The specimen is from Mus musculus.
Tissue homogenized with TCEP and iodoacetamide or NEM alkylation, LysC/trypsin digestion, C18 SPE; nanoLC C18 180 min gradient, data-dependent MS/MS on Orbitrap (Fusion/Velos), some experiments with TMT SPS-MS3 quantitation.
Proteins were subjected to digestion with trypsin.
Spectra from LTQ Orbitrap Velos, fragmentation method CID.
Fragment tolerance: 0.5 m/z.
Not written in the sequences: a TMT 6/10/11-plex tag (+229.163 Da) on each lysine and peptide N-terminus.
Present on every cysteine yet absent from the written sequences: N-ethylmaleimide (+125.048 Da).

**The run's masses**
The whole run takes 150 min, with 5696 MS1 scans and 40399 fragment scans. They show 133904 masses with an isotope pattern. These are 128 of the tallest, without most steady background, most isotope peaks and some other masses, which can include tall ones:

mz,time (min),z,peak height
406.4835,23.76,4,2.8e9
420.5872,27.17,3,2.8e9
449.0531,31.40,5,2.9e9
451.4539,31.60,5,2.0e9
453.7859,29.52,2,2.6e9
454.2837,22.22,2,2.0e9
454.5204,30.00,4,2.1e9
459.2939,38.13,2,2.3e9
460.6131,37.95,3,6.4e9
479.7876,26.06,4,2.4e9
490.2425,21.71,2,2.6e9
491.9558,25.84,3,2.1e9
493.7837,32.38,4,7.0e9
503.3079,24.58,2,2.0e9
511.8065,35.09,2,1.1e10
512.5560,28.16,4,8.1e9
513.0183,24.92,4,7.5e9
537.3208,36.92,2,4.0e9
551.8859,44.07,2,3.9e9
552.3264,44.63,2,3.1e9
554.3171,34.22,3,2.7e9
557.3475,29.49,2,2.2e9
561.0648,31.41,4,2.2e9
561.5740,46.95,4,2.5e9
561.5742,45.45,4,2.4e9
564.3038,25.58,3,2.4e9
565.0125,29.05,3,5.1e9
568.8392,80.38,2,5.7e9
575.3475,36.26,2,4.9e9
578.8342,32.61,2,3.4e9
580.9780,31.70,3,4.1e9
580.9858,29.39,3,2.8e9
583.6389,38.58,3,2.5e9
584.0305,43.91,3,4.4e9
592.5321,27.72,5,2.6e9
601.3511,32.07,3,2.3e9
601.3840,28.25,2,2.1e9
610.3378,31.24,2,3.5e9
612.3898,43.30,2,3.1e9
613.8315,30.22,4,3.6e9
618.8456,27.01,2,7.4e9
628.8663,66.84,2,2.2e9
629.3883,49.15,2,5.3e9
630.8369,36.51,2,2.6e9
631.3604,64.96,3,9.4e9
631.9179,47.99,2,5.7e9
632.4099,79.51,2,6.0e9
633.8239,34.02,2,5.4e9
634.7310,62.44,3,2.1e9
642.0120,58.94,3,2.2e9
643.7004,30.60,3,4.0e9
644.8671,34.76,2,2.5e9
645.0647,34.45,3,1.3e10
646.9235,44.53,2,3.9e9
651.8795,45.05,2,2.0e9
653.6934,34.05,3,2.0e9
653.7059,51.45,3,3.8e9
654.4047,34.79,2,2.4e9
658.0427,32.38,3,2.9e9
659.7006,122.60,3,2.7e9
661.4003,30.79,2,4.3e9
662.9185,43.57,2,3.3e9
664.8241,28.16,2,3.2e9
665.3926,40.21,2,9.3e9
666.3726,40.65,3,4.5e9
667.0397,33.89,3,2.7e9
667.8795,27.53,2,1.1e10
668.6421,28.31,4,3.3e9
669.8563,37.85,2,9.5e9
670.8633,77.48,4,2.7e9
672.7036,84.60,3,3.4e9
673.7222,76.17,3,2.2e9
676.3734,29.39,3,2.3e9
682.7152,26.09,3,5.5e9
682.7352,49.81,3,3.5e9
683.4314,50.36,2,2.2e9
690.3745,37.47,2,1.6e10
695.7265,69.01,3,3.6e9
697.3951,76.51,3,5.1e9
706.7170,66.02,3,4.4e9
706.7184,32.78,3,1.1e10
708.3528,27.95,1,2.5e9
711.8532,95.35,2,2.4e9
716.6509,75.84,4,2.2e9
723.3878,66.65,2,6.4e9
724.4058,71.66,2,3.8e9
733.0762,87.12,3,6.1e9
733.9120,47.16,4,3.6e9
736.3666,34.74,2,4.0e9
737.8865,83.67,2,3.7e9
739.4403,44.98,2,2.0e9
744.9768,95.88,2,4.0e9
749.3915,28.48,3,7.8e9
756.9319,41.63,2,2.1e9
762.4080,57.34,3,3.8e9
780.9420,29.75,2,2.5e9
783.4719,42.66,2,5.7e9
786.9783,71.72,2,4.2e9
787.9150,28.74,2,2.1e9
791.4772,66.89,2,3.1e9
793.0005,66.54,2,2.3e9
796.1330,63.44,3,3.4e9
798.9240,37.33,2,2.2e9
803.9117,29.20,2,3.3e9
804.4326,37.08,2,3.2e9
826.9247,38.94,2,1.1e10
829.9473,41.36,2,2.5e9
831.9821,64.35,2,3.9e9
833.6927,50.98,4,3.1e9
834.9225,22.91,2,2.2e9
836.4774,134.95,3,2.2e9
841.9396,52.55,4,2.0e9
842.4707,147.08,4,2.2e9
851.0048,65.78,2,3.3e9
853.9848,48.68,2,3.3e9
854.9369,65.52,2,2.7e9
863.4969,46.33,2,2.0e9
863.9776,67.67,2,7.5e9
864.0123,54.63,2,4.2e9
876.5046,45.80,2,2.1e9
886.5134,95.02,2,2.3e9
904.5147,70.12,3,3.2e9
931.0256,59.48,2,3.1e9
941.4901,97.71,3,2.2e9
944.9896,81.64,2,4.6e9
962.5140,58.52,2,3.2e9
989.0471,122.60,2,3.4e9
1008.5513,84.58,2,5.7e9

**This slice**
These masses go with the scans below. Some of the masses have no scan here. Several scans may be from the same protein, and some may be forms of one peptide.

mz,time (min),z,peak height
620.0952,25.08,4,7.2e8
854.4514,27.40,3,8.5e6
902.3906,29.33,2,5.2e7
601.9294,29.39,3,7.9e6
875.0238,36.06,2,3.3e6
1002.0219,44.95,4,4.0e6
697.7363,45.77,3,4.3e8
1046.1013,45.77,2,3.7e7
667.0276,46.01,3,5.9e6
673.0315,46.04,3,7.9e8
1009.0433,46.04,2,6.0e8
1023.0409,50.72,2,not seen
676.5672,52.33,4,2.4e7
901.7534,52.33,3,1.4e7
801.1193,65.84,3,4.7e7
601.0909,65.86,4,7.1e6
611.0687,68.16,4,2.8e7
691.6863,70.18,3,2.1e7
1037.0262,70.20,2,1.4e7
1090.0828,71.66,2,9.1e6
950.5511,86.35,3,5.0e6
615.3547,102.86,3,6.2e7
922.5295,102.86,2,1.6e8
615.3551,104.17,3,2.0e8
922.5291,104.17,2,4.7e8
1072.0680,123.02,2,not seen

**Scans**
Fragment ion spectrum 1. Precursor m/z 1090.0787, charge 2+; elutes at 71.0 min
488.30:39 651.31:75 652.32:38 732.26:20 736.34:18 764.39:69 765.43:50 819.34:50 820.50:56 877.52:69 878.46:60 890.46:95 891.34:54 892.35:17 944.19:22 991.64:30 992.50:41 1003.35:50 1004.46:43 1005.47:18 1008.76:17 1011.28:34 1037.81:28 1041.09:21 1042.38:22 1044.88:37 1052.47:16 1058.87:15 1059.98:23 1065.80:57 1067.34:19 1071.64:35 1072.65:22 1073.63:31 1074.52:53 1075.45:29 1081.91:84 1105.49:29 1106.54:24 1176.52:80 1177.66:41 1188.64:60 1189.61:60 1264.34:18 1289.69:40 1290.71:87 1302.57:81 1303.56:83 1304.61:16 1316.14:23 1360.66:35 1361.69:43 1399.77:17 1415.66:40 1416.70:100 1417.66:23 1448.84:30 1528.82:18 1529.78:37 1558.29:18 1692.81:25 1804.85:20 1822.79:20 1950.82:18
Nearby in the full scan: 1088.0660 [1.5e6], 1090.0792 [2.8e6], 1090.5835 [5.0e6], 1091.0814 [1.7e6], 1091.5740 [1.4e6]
Fragment ions:
- y3, 732.26
- y4, 819.34
- y5, 890.46
- y6, 1003.35
- y7, 1074.52
- y8, 1188.64
- y9, 1302.57
- y10, 1415.66
- y11, 1528.82
- b2, 488.30
- b3, 651.31
- b4, 764.39
- b5, 877.52
- b7, 1105.49
- b8, 1176.52
- b9, 1289.69
- b10, 1360.66
- a4, 736.34
- b3 isotope, 652.32
- y5 isotope, 891.34
- y7 isotope, 1075.45
- b7 isotope, 1106.54
- b8 isotope, 1177.66
- y9 isotope, 1303.56
Possible identities:
- EEYILNNAIASCQK (99%)
Protein: 3-hydroxyisobutyryl-CoA hydrolase, mitochondrial (Hibch, Q8QZS1)

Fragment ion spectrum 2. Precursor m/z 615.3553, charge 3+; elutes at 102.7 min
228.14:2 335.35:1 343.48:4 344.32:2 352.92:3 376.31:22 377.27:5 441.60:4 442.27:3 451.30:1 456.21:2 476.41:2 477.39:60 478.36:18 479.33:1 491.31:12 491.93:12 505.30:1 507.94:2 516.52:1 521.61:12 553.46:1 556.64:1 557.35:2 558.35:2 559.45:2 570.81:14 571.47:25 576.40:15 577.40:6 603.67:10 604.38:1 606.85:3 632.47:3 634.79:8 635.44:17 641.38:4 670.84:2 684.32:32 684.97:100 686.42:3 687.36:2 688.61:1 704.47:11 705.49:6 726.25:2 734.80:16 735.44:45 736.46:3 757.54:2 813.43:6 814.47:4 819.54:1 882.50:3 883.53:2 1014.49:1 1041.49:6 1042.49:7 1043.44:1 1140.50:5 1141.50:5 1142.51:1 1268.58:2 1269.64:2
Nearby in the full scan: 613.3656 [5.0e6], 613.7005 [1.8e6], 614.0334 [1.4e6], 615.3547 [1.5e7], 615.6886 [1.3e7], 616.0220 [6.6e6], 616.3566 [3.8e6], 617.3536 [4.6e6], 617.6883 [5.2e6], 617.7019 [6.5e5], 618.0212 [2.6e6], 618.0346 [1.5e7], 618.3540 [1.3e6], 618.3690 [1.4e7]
Fragment ions:
- y1, 376.31
- y2, 477.39
- y3, 576.40
- y4, 704.47
- y4 2+, 352.92
- b5, 813.43
- b6, 1041.49
- b6 2+, 521.61
- b7, 1140.50
- b7 2+, 570.81
- b8 2+, 634.79
- b10 2+, 734.80
- y4-H2O, 686.42
- b9 2+ or b4, 684.32
- y1 isotope, 377.27
- y2 isotope, 478.36
- y3 isotope, 577.40
- y4 isotope, 705.49
- b5 isotope, 814.47
Possible identities:
- LPLMECVQVTK (99%)
Protein: ATP-dependent 6-phosphofructokinase, liver type (Pfkl, P12382) (or a close relative)

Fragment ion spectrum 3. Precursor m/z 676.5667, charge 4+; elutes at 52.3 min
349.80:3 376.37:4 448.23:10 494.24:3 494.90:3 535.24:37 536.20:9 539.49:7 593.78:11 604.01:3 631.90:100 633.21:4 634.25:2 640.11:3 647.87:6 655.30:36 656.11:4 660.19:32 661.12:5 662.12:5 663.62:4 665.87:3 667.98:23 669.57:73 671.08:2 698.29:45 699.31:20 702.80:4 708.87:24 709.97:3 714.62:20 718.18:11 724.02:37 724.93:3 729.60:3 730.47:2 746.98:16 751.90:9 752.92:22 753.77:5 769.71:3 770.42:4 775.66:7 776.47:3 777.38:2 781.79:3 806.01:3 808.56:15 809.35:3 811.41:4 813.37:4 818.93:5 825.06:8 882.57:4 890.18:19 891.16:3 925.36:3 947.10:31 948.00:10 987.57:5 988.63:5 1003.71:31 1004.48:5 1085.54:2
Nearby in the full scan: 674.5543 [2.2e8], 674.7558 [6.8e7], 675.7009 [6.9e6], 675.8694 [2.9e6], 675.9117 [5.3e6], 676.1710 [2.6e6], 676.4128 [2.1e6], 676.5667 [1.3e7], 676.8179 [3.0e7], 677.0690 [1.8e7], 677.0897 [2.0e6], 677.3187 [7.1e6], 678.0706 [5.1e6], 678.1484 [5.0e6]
Fragment ions:
- y4, 448.23
- y5, 535.24
- y6, 698.29
- y7, 811.41
- y8, 925.36
- b9 2+, 751.90
- b10 2+, 808.56
- b11 2+, 890.18
- b11 3+, 593.78
- b12 2+, 947.10
- b12 3+, 631.90
- b13 2+, 1003.71
- b13 3+, 669.57
- b15 3+, 752.92
- b17 3+, 825.06
- b14 3+ or b3, 724.02
- y5 isotope, 536.20
- y6 isotope, 699.31
Possible identities:
- CHEHYTTEFLYNLYSSEGR (99%)
Protein: ATP-dependent 6-phosphofructokinase, liver type (Pfkl, P12382)

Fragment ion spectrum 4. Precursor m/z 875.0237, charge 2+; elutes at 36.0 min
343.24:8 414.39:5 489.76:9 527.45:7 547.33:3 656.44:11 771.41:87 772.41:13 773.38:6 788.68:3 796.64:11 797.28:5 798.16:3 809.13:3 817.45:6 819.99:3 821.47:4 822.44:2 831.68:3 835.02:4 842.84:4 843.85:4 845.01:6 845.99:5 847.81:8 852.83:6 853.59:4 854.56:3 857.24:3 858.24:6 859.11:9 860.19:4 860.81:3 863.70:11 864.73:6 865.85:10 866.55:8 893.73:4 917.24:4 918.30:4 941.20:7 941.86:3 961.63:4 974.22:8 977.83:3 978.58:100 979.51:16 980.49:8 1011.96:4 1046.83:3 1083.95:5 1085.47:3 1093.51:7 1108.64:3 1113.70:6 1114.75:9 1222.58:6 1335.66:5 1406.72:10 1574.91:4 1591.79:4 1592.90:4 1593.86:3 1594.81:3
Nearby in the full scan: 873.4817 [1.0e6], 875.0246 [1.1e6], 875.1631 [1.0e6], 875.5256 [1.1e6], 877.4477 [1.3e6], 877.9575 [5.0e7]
Fragment ions:
- y6, 978.58
- y6 2+, 489.76
- y7, 1093.51
- y7 2+, 547.33
- y8, 1222.58
- y9, 1335.66
- y10, 1406.72
- b1, 343.24
- b2, 414.39
- b3, 527.45
- b4, 656.44
- b5, 771.41
- b10, 1574.91
- y6-NH3, 961.63
- precursor-H2O 2+, 865.85
- b5 isotope, 772.41
- y6 isotope, 979.51
Possible identities:
- IAIEDPYSVKR (99%)
Protein: Terminal uridylyltransferase 7 (Tut7, Q5BLK4)

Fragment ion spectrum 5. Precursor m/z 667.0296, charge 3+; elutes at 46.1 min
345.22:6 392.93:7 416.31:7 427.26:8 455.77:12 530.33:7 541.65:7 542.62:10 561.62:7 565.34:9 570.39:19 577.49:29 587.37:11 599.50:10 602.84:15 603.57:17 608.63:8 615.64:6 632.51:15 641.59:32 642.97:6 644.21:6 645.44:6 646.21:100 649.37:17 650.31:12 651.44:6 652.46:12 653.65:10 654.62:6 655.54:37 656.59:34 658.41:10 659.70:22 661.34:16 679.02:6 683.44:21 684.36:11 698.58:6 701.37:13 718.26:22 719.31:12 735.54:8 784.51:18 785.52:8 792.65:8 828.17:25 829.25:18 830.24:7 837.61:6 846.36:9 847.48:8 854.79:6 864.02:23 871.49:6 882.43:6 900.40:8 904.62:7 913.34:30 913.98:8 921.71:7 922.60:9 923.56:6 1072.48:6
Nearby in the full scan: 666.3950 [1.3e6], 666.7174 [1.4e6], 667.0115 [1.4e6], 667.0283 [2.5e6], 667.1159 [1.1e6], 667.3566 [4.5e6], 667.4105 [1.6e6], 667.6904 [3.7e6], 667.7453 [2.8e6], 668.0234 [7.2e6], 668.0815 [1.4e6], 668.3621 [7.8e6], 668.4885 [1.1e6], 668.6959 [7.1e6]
Fragment ions:
- y3, 345.22
- y4, 416.31
- y5, 530.33
- y6, 661.34
- y7, 718.26
- y8, 846.36
- b4, 570.39
- b5, 683.44
- b6, 784.51
- b11 2+, 577.49
- b12 2+, 641.59
- b14 2+, 735.54
- b15 2+, 792.65
- b16 2+, 828.17
- y7-NH3, 701.37
- y9-NH3, 900.40
- y11-NH3, 1072.48
- b12-H2O 2+, 632.51
- a5, 655.54
- b5 isotope, 684.36
- y7 isotope, 719.31
- b6 isotope, 785.52
Possible identities:
- AIGVLTS(-18.01)GGDAQGMNAAVR (65%)
- AIGVLTSGGD(-18.01)AQGMNAAVR (20%)
- something unlisted (15%)
Protein: ATP-dependent 6-phosphofructokinase, liver type (Pfkl, P12382) (or a close relative)

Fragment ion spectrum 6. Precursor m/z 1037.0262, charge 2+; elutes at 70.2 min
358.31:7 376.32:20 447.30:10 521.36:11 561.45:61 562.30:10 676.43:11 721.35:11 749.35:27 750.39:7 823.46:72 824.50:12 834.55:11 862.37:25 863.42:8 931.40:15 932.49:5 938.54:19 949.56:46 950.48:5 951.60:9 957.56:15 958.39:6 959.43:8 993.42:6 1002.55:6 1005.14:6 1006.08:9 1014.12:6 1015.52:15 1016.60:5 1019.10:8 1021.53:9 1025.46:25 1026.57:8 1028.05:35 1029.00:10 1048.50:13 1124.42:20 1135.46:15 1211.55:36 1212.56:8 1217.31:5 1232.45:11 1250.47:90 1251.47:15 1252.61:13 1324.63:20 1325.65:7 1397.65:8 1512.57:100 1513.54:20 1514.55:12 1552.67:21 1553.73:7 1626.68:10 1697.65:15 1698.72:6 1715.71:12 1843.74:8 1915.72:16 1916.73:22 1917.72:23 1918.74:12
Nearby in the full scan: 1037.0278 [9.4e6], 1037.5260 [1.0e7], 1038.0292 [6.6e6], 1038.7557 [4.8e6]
Fragment ions:
- y1, 376.32
- y2, 447.30
- y3, 561.45
- y4, 676.43
- y5, 823.46
- y6, 938.54
- y7, 1025.46
- y8, 1124.42
- y9, 1211.55
- y10, 1324.63
- y11, 1552.67
- y12, 1715.71
- b3, 521.36
- b4, 749.35
- b5, 862.37
- b6, 949.56
- b7, 1048.50
- b8, 1135.46
- b9, 1250.47
- b10, 1397.65
- b11, 1512.57
- b12, 1626.68
- b13, 1697.65
- b6-H2O, 931.40
- b9-H2O, 1232.45
- a4, 721.35
- a5, 834.55
- precursor-H2O 2+, 1028.05
- y3 isotope, 562.30
- b4 isotope, 750.39
- y5 isotope, 824.50
- b5 isotope, 863.42
- b6-H2O isotope, 932.49
- b6 isotope, 950.48
- y7 isotope, 1026.57
- y9 isotope, 1212.56
- b9 isotope, 1251.47
- y10 isotope, 1325.65
- b11 isotope, 1513.54
- y11 isotope, 1553.73
Possible identities:
- GAYCLSVSDFDNAK (99%)
Protein: Proto-oncogene tyrosine-protein kinase Src (Src, P05480)

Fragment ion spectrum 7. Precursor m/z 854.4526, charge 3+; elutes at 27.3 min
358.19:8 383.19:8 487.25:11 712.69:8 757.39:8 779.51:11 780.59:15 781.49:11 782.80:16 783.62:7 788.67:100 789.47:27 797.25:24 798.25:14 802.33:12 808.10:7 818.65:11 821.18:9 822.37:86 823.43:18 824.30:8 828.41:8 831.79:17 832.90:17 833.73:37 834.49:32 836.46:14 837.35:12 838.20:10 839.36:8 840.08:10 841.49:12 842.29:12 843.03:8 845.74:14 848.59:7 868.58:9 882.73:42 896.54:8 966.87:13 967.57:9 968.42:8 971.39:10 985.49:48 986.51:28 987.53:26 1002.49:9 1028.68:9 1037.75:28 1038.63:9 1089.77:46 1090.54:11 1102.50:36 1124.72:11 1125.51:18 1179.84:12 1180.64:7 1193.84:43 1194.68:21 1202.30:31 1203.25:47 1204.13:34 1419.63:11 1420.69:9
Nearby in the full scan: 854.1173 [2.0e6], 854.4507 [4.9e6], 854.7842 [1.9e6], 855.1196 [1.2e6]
Fragment ions:
- y3, 383.19
- y7, 797.25
- y8, 896.54
- y9, 967.57
- y14, 1419.63
- y15 2+, 788.67
- y16 2+, 845.74
- y18 2+, 966.87
- y19 2+, 1002.49
- y20 2+, 1037.75
- y21 2+, 1102.50
- b1, 358.19
- b2, 487.25
- b5, 757.39
- b7, 985.49
- b11 2+, 712.69
- b14 2+, 832.90
- b15 2+, 882.73
- b19 2+, 1089.77
- b20 2+, 1125.51
- b21 2+, 1193.84
- y20-H2O 2+, 1028.68
- y15-H2O 2+ or y7-H2O, 779.51
- y7 isotope, 798.25
- b7 isotope, 986.51
- y14 isotope, 1420.69
Possible identities:
- QEAAQLDRPGQGIAVPMGEAHR picked at isotope +1 (95%)
Protein: Solute carrier family 38 member 10 (Slc38a10, Q5I012)

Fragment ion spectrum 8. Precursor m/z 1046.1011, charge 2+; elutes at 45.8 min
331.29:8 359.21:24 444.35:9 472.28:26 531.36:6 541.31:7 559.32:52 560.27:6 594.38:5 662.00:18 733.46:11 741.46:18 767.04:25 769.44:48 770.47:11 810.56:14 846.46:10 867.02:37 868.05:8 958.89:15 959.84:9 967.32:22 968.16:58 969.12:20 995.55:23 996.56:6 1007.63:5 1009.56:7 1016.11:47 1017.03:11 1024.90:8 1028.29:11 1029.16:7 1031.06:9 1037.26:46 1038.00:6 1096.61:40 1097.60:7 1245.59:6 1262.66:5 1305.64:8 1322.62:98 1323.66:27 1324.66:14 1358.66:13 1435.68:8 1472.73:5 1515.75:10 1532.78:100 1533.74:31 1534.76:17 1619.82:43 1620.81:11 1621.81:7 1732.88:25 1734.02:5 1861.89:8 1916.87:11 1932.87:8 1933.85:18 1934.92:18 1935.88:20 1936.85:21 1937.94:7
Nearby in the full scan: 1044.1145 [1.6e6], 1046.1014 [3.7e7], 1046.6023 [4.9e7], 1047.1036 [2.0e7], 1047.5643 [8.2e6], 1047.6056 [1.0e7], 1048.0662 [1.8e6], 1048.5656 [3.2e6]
Fragment ions:
- y4, 733.46
- y5, 846.46
- y6, 1009.56
- y7, 1096.61
- y9, 1322.62
- y9 2+, 662.00
- y10, 1435.68
- y11, 1532.78
- y11 2+, 767.04
- y12, 1619.82
- y12 2+, 810.56
- y13, 1732.88
- y13 2+, 867.02
- b1, 359.21
- b2, 472.28
- b3, 559.32
- b5, 769.44
- b7, 995.55
- b9, 1245.59
- b10, 1358.66
- y9-NH3, 1305.64
- y11-NH3, 1515.75
- b3-H2O, 541.31
- a1, 331.29
- a2, 444.35
- a3, 531.36
- a5, 741.46
- precursor-H2O 2+, 1037.26
- b3 isotope, 560.27
- b5 isotope, 770.47
- b7 isotope, 996.56
- y7 isotope, 1097.60
- y9 isotope, 1323.66
- y11 isotope, 1533.74
- y12 isotope, 1620.81
- y13 isotope, 1734.02
Possible identities:
- ELSPLPESYLSNKR (99%)
Protein: Acyl-coenzyme A diphosphatase FITM2 (Fitm2, P59266)

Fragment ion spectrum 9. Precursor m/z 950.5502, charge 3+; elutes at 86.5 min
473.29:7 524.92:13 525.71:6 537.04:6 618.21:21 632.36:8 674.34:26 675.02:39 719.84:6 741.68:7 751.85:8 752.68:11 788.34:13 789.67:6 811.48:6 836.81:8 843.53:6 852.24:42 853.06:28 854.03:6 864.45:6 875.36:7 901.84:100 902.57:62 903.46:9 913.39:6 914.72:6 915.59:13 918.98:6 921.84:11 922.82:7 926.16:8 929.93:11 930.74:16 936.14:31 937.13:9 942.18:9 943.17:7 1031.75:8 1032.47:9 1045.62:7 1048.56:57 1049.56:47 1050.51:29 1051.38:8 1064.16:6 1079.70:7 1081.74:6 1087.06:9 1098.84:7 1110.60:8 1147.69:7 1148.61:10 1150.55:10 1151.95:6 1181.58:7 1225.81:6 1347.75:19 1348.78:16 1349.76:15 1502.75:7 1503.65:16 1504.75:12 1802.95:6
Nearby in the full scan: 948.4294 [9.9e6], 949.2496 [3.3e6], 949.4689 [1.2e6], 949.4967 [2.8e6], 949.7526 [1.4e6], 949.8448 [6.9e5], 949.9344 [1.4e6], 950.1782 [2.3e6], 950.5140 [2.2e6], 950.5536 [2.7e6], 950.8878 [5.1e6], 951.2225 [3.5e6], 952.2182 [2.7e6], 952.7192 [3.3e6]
Fragment ions:
- y3, 632.36
- y5, 788.34
- y7, 1048.56
- y7 2+, 524.92
- y8, 1147.69
- y11, 1502.75
- y11 2+, 751.85
- b6 2+, 618.21
- b7, 1347.75
- b7 2+, 674.34
- b10 2+, 852.24
- b11 2+, 901.84
- b13 2+, 1031.75
- b3-H2O, 811.48
- y7 isotope, 1049.56
- b7 isotope, 1348.78
Possible identities:
- EKLLEYLPEEVPYGVQQK (90%)
Protein: GTPase Era, mitochondrial (Eral1, Q9CZU4)

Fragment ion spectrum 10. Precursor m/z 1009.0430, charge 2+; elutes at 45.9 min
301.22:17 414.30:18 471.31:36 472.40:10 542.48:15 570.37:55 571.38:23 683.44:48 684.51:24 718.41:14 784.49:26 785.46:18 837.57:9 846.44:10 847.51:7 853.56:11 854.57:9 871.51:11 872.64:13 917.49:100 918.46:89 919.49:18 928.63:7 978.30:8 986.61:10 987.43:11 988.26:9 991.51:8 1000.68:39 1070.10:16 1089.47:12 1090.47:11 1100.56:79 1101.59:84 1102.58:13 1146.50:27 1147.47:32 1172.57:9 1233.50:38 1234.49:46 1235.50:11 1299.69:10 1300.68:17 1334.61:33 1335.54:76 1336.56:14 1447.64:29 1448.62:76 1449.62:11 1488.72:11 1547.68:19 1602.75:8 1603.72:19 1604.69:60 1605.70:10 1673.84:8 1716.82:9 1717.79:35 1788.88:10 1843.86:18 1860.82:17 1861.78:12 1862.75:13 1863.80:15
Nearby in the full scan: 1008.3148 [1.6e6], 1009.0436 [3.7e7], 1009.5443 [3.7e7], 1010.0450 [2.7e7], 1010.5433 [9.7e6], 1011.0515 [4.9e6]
Fragment ions:
- y7, 718.41
- y8, 846.44
- y9, 917.49
- y11, 1089.47
- y12, 1146.50
- y13, 1233.50
- y14, 1334.61
- y15, 1447.64
- y17, 1603.72
- y18, 1716.82
- b1, 301.22
- b2, 414.30
- b3, 471.31
- b4, 570.37
- b5, 683.44
- b6, 784.49
- b7, 871.51
- b8, 928.63
- b10, 1100.56
- b12, 1299.69
- b7-H2O, 853.56
- b3 isotope, 472.40
- b4 isotope, 571.38
- b5 isotope, 684.51
Possible identities:
- AIGVLTSGGDAQGMNAAVR (99%)
Protein: ATP-dependent 6-phosphofructokinase, liver type (Pfkl, P12382) (or a close relative)

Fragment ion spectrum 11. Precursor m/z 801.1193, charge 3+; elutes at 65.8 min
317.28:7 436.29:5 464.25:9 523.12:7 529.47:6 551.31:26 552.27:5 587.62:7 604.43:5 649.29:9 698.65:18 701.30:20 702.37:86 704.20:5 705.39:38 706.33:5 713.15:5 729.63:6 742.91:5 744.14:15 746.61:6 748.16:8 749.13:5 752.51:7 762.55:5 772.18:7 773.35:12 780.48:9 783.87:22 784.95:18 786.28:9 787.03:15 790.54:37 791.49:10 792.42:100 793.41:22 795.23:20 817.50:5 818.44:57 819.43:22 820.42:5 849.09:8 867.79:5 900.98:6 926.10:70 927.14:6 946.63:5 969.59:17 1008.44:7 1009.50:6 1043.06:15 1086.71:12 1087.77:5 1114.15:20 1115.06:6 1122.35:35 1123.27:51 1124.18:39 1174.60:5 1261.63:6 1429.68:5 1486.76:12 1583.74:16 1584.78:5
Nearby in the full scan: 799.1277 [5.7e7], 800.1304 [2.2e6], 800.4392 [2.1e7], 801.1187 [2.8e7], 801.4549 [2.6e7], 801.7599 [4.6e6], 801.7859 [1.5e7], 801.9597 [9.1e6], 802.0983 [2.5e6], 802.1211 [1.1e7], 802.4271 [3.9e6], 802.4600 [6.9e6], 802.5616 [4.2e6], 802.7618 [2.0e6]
Fragment ions:
- y4, 746.61
- y6, 946.63
- y7, 1174.60
- y8, 1261.63
- y10, 1486.76
- y10 2+, 744.14
- y11, 1583.74
- y11 2+, 792.42
- y12 2+, 849.09
- y14 2+, 926.10
- y15 2+, 969.59
- y16 2+, 1043.06
- b1, 317.28
- b2, 464.25
- b3, 551.31
- b5, 705.39
- b6, 818.44
- b16 2+, 1114.15
- a2, 436.29
- y11-NH3 2+ or y11-H2O 2+, 783.87
- precursor-H2O 3+, 795.23
- b3 isotope, 552.27
- b5 isotope, 706.33
- b6 isotope, 819.43
- y11 isotope, 1584.78
Possible identities:
- SFSPGLPPQSCSLTLKR (99%)
Protein: Acyl-coenzyme A diphosphatase FITM2 (Fitm2, P59266)

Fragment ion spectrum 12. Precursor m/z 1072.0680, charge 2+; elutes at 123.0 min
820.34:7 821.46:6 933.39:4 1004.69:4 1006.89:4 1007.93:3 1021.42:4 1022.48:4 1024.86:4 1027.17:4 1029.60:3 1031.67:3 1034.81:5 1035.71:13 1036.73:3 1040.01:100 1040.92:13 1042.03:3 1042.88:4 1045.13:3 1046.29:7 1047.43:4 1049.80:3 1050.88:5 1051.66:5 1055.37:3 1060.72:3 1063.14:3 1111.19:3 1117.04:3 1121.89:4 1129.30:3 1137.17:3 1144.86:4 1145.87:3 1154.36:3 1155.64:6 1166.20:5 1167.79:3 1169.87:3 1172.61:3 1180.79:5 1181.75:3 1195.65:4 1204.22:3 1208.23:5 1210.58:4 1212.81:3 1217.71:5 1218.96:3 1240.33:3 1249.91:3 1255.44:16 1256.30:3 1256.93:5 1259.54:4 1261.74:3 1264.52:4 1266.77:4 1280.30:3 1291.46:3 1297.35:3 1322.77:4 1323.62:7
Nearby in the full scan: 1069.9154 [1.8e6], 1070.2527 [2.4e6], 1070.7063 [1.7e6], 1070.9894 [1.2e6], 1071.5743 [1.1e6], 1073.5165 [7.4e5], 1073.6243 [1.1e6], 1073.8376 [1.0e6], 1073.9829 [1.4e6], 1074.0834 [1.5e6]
Fragment ions: -
Possible identities: no reliable match

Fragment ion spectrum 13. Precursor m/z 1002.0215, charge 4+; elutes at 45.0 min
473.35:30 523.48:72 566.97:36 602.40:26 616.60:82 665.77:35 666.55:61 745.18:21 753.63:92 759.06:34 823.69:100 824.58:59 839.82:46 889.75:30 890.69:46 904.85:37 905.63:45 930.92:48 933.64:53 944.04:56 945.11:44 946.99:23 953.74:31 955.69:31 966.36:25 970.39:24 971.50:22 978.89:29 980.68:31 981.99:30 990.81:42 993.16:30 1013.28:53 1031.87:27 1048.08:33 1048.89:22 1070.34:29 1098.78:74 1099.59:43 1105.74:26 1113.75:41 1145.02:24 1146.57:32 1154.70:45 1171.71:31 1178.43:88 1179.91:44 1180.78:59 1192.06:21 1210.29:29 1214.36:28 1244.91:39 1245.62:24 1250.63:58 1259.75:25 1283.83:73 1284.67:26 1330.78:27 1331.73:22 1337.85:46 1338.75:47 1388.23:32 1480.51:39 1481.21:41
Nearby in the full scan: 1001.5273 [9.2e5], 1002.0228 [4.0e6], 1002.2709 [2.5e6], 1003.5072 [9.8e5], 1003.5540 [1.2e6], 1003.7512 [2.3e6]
Fragment ions:
- y2, 473.35
- y10 2+, 753.63
- y14 2+, 933.64
- y15 2+, 990.81
- y16 2+, 1048.08
- y17 2+, 1098.78
- y18 2+, 1179.91
- y19 2+, 1244.91
- y20 2+, 1337.85
- y23 2+, 1480.51
- y25 3+, 1145.02
- b5 2+, 523.48
- b6 2+, 566.97
- b8, 1330.78
- b9 2+, 759.06
- b10 2+, 823.69
- b12 2+, 955.69
- b13 2+, 1013.28
- b14 2+, 1070.34
- b15 2+, 1113.75
- b27 3+, 1210.29
- b8 isotope, 1331.73
Possible identities:
- DVEKDSVVWEYTDNSTGDTSSAKEEAPK picked at isotope +1 (95%)
Protein: Terminal uridylyltransferase 7 (Tut7, Q5BLK4)

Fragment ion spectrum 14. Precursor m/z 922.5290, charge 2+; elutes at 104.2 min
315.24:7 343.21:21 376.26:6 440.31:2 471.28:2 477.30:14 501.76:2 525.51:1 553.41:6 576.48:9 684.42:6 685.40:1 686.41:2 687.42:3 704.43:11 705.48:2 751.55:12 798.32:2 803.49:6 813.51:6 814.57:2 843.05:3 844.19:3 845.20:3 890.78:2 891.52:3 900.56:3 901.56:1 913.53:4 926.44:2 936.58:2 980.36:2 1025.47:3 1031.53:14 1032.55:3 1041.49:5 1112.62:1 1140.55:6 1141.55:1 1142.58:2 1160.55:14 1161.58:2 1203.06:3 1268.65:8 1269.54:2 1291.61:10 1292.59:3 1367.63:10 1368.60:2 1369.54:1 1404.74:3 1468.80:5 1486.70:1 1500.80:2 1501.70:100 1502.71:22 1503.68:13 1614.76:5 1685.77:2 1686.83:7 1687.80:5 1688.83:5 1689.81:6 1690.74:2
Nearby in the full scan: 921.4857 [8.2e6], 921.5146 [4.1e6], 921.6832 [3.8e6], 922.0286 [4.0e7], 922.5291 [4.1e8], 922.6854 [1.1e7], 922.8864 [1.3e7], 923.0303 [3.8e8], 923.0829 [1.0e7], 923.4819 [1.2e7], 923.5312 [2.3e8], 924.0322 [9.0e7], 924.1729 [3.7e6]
Same neutral mass as scan 2, at another charge, but 2 min later. The peaks in common include that scan's b5, b6, b7, y1, y2, y3 and y4.
Fragment ions:
- y1, 376.26
- y2, 477.30
- y3, 576.48
- y4, 704.43
- y5, 803.49
- y6, 1031.53
- y7, 1160.55
- y8, 1291.61
- y9, 1404.74
- y10, 1501.70
- y10 2+, 751.55
- b1, 343.21
- b2, 440.31
- b3, 553.41
- b4, 684.42
- b5, 813.51
- b6, 1041.49
- b7, 1140.55
- b8, 1268.65
- b9, 1367.63
- b10, 1468.80
- y4-H2O, 686.41
- y4-NH3, 687.42
- y7-H2O, 1142.58
- a1, 315.24
- precursor-H2O 2+, 913.53
- b4 isotope, 685.40
- y4 isotope, 705.48
- b5 isotope, 814.57
- y6 isotope, 1032.55
- b7 isotope, 1141.55
- y7 isotope, 1161.58
- b8 isotope, 1269.54
- y8 isotope, 1292.59
- b9 isotope, 1368.60
- y10 isotope, 1502.71
Possible identities:
- LPLMECVQVTK (99%)
Protein: ATP-dependent 6-phosphofructokinase, liver type (Pfkl, P12382) (or a close relative)

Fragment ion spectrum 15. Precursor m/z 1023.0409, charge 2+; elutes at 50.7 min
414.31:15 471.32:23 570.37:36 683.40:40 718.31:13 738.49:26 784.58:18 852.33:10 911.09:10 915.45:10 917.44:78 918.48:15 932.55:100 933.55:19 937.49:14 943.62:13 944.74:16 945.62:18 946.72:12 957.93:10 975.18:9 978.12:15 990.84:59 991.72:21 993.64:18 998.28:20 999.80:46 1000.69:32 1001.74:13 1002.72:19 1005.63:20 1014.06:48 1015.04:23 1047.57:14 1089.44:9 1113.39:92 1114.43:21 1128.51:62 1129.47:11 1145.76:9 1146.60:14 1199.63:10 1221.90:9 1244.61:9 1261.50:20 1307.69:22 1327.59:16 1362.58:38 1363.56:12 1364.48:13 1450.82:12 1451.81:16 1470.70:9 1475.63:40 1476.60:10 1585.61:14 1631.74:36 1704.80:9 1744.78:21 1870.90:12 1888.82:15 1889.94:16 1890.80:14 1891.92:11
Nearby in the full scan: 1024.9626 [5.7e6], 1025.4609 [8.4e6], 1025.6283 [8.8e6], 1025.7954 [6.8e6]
Relative to scan 10, this peptide measures about 28.00 Da heavier. The peaks in common include that scan's b3, b4, b5, b6, y7, y9, y11 and y12. Moved by the same mass: scan 10's b10 to 1128.51, b12 to 1327.59, y13 to 1261.50, y14 to 1362.58, y15 to 1475.63.
Fragment ions:
- y7, 718.31
- y9, 917.44
- y11, 1089.44
- y12, 1146.60
- y13, 1261.50
- y14, 1362.58
- y15, 1475.63
- y15 2+, 738.49
- y17, 1631.74
- y18, 1744.78
- b2, 414.31
- b3, 471.32
- b4, 570.37
- b5, 683.40
- b6, 784.58
- b10, 1128.51
- b11, 1199.63
- b12, 1327.59
- b18, 1870.90
- precursor-H2O 2+, 1014.06
- y9 isotope, 918.48
- y14 isotope, 1363.56
- y15 isotope, 1476.60
Possible identities:
- AIGVLTS(+27.99)GGDAQGMNAAVR (90%)
Protein: ATP-dependent 6-phosphofructokinase, liver type (Pfkl, P12382) (or a close relative)

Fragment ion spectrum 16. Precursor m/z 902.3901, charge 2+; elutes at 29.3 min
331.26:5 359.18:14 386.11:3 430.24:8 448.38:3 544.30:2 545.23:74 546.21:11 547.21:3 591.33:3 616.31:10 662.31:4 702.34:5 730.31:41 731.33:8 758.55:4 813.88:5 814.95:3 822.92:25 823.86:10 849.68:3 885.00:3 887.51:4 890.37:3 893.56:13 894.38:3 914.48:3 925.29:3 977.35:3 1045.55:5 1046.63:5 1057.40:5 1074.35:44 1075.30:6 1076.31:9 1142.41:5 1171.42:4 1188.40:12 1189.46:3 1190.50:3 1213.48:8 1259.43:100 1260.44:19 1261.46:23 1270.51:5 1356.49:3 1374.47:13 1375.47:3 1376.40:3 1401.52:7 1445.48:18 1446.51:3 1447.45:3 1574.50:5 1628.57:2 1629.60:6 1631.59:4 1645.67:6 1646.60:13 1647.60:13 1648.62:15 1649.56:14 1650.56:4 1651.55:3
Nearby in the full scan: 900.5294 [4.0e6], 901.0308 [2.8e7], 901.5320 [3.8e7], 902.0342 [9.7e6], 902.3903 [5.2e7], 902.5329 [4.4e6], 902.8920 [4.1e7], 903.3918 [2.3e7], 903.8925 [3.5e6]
Fragment ions:
- y4, 591.33
- y5, 662.31
- y6, 890.37
- y7, 977.35
- y8, 1074.35
- y9, 1188.40
- y10, 1259.43
- y11, 1374.47
- y12, 1445.48
- b1, 359.18
- b2, 430.24
- b3, 545.23
- b4, 616.31
- b5, 730.31
- b7, 914.48
- b8, 1142.41
- b9, 1213.48
- b10, 1270.51
- b11, 1401.52
- b12, 1629.60
- y2-NH3, 386.11
- y8-NH3, 1057.40
- y9-NH3, 1171.42
- y11-H2O, 1356.49
- a1, 331.26
- a5, 702.34
- precursor-H2O 2+, 893.56
- b3 isotope, 546.21
- b5 isotope, 731.33
- y8 isotope, 1075.30
- y9 isotope, 1189.46
- y10 isotope, 1260.44
- y11 isotope, 1375.47
- y12 isotope, 1446.51
Possible identities:
- EADANPSCAGMCR (99%)
Protein: Nuclear pore complex protein Nup85 (Nup85, Q8R480)

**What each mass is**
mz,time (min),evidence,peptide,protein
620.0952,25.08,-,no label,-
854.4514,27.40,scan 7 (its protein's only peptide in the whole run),QEAAQLDRPGQGIAVPMGEAHR picked at isotope +1,Slc38a10 (rests on one peptide)
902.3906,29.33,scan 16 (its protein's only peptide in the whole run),EADANPSCAGMCR,Nup85 (rests on one peptide)
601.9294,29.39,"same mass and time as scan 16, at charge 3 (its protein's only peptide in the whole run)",EADANPSCAGMCR,Nup85 (rests on one peptide)
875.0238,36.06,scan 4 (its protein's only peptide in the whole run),IAIEDPYSVKR,Tut7 (rests on one peptide)
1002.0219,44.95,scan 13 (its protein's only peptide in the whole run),DVEKDSVVWEYTDNSTGDTSSAKEEAPK picked at isotope +1,Tut7 (rests on one peptide)
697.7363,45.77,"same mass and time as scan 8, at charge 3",ELSPLPESYLSNKR,Fitm2
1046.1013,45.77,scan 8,ELSPLPESYLSNKR,Fitm2
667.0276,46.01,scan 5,AIGVLTS(-18.01)GGDAQGMNAAVR (site uncertain),Pfkl (or a close relative)
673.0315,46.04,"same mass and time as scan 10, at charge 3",AIGVLTSGGDAQGMNAAVR,Pfkl (or a close relative)
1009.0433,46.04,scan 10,AIGVLTSGGDAQGMNAAVR,Pfkl (or a close relative)
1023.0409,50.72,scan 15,AIGVLTS(+27.99)GGDAQGMNAAVR,Pfkl (or a close relative)
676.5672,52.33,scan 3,CHEHYTTEFLYNLYSSEGR,Pfkl
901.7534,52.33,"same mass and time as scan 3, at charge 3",CHEHYTTEFLYNLYSSEGR,Pfkl
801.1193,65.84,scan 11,SFSPGLPPQSCSLTLKR,Fitm2
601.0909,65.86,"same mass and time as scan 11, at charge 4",SFSPGLPPQSCSLTLKR,Fitm2
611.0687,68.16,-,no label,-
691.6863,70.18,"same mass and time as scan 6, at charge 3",GAYCLSVSDFDNAK,Src
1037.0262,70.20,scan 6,GAYCLSVSDFDNAK,Src
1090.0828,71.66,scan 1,EEYILNNAIASCQK,Hibch
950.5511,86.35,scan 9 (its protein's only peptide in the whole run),EKLLEYLPEEVPYGVQQK,Eral1 (rests on one peptide)
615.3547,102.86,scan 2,LPLMECVQVTK,Pfkl (or a close relative)
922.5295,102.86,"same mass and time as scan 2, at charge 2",LPLMECVQVTK,Pfkl (or a close relative)
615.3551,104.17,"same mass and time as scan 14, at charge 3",LPLMECVQVTK,Pfkl (or a close relative)
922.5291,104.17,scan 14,LPLMECVQVTK,Pfkl (or a close relative)
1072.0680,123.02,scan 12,no label,-

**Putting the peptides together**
- Scans 2, 3, 5, 10, 14 and 15: 3 peptides of ATP-dependent 6-phosphofructokinase, liver type (Pfkl, P12382). These scans cover residues 17-35, 346-356 and 630-648 of its 780 residues. 2 of the peptides could also come from a close relative.
- Scans 4 and 13: 2 peptides of Terminal uridylyltransferase 7 (Tut7, Q5BLK4). These scans cover residues 501-528 and 593-603 of its 1491 residues.
- Scans 8 and 11: 2 peptides of Acyl-coenzyme A diphosphatase FITM2 (Fitm2, P59266). These scans cover residues 40-53 and 241-257 of its 262 residues.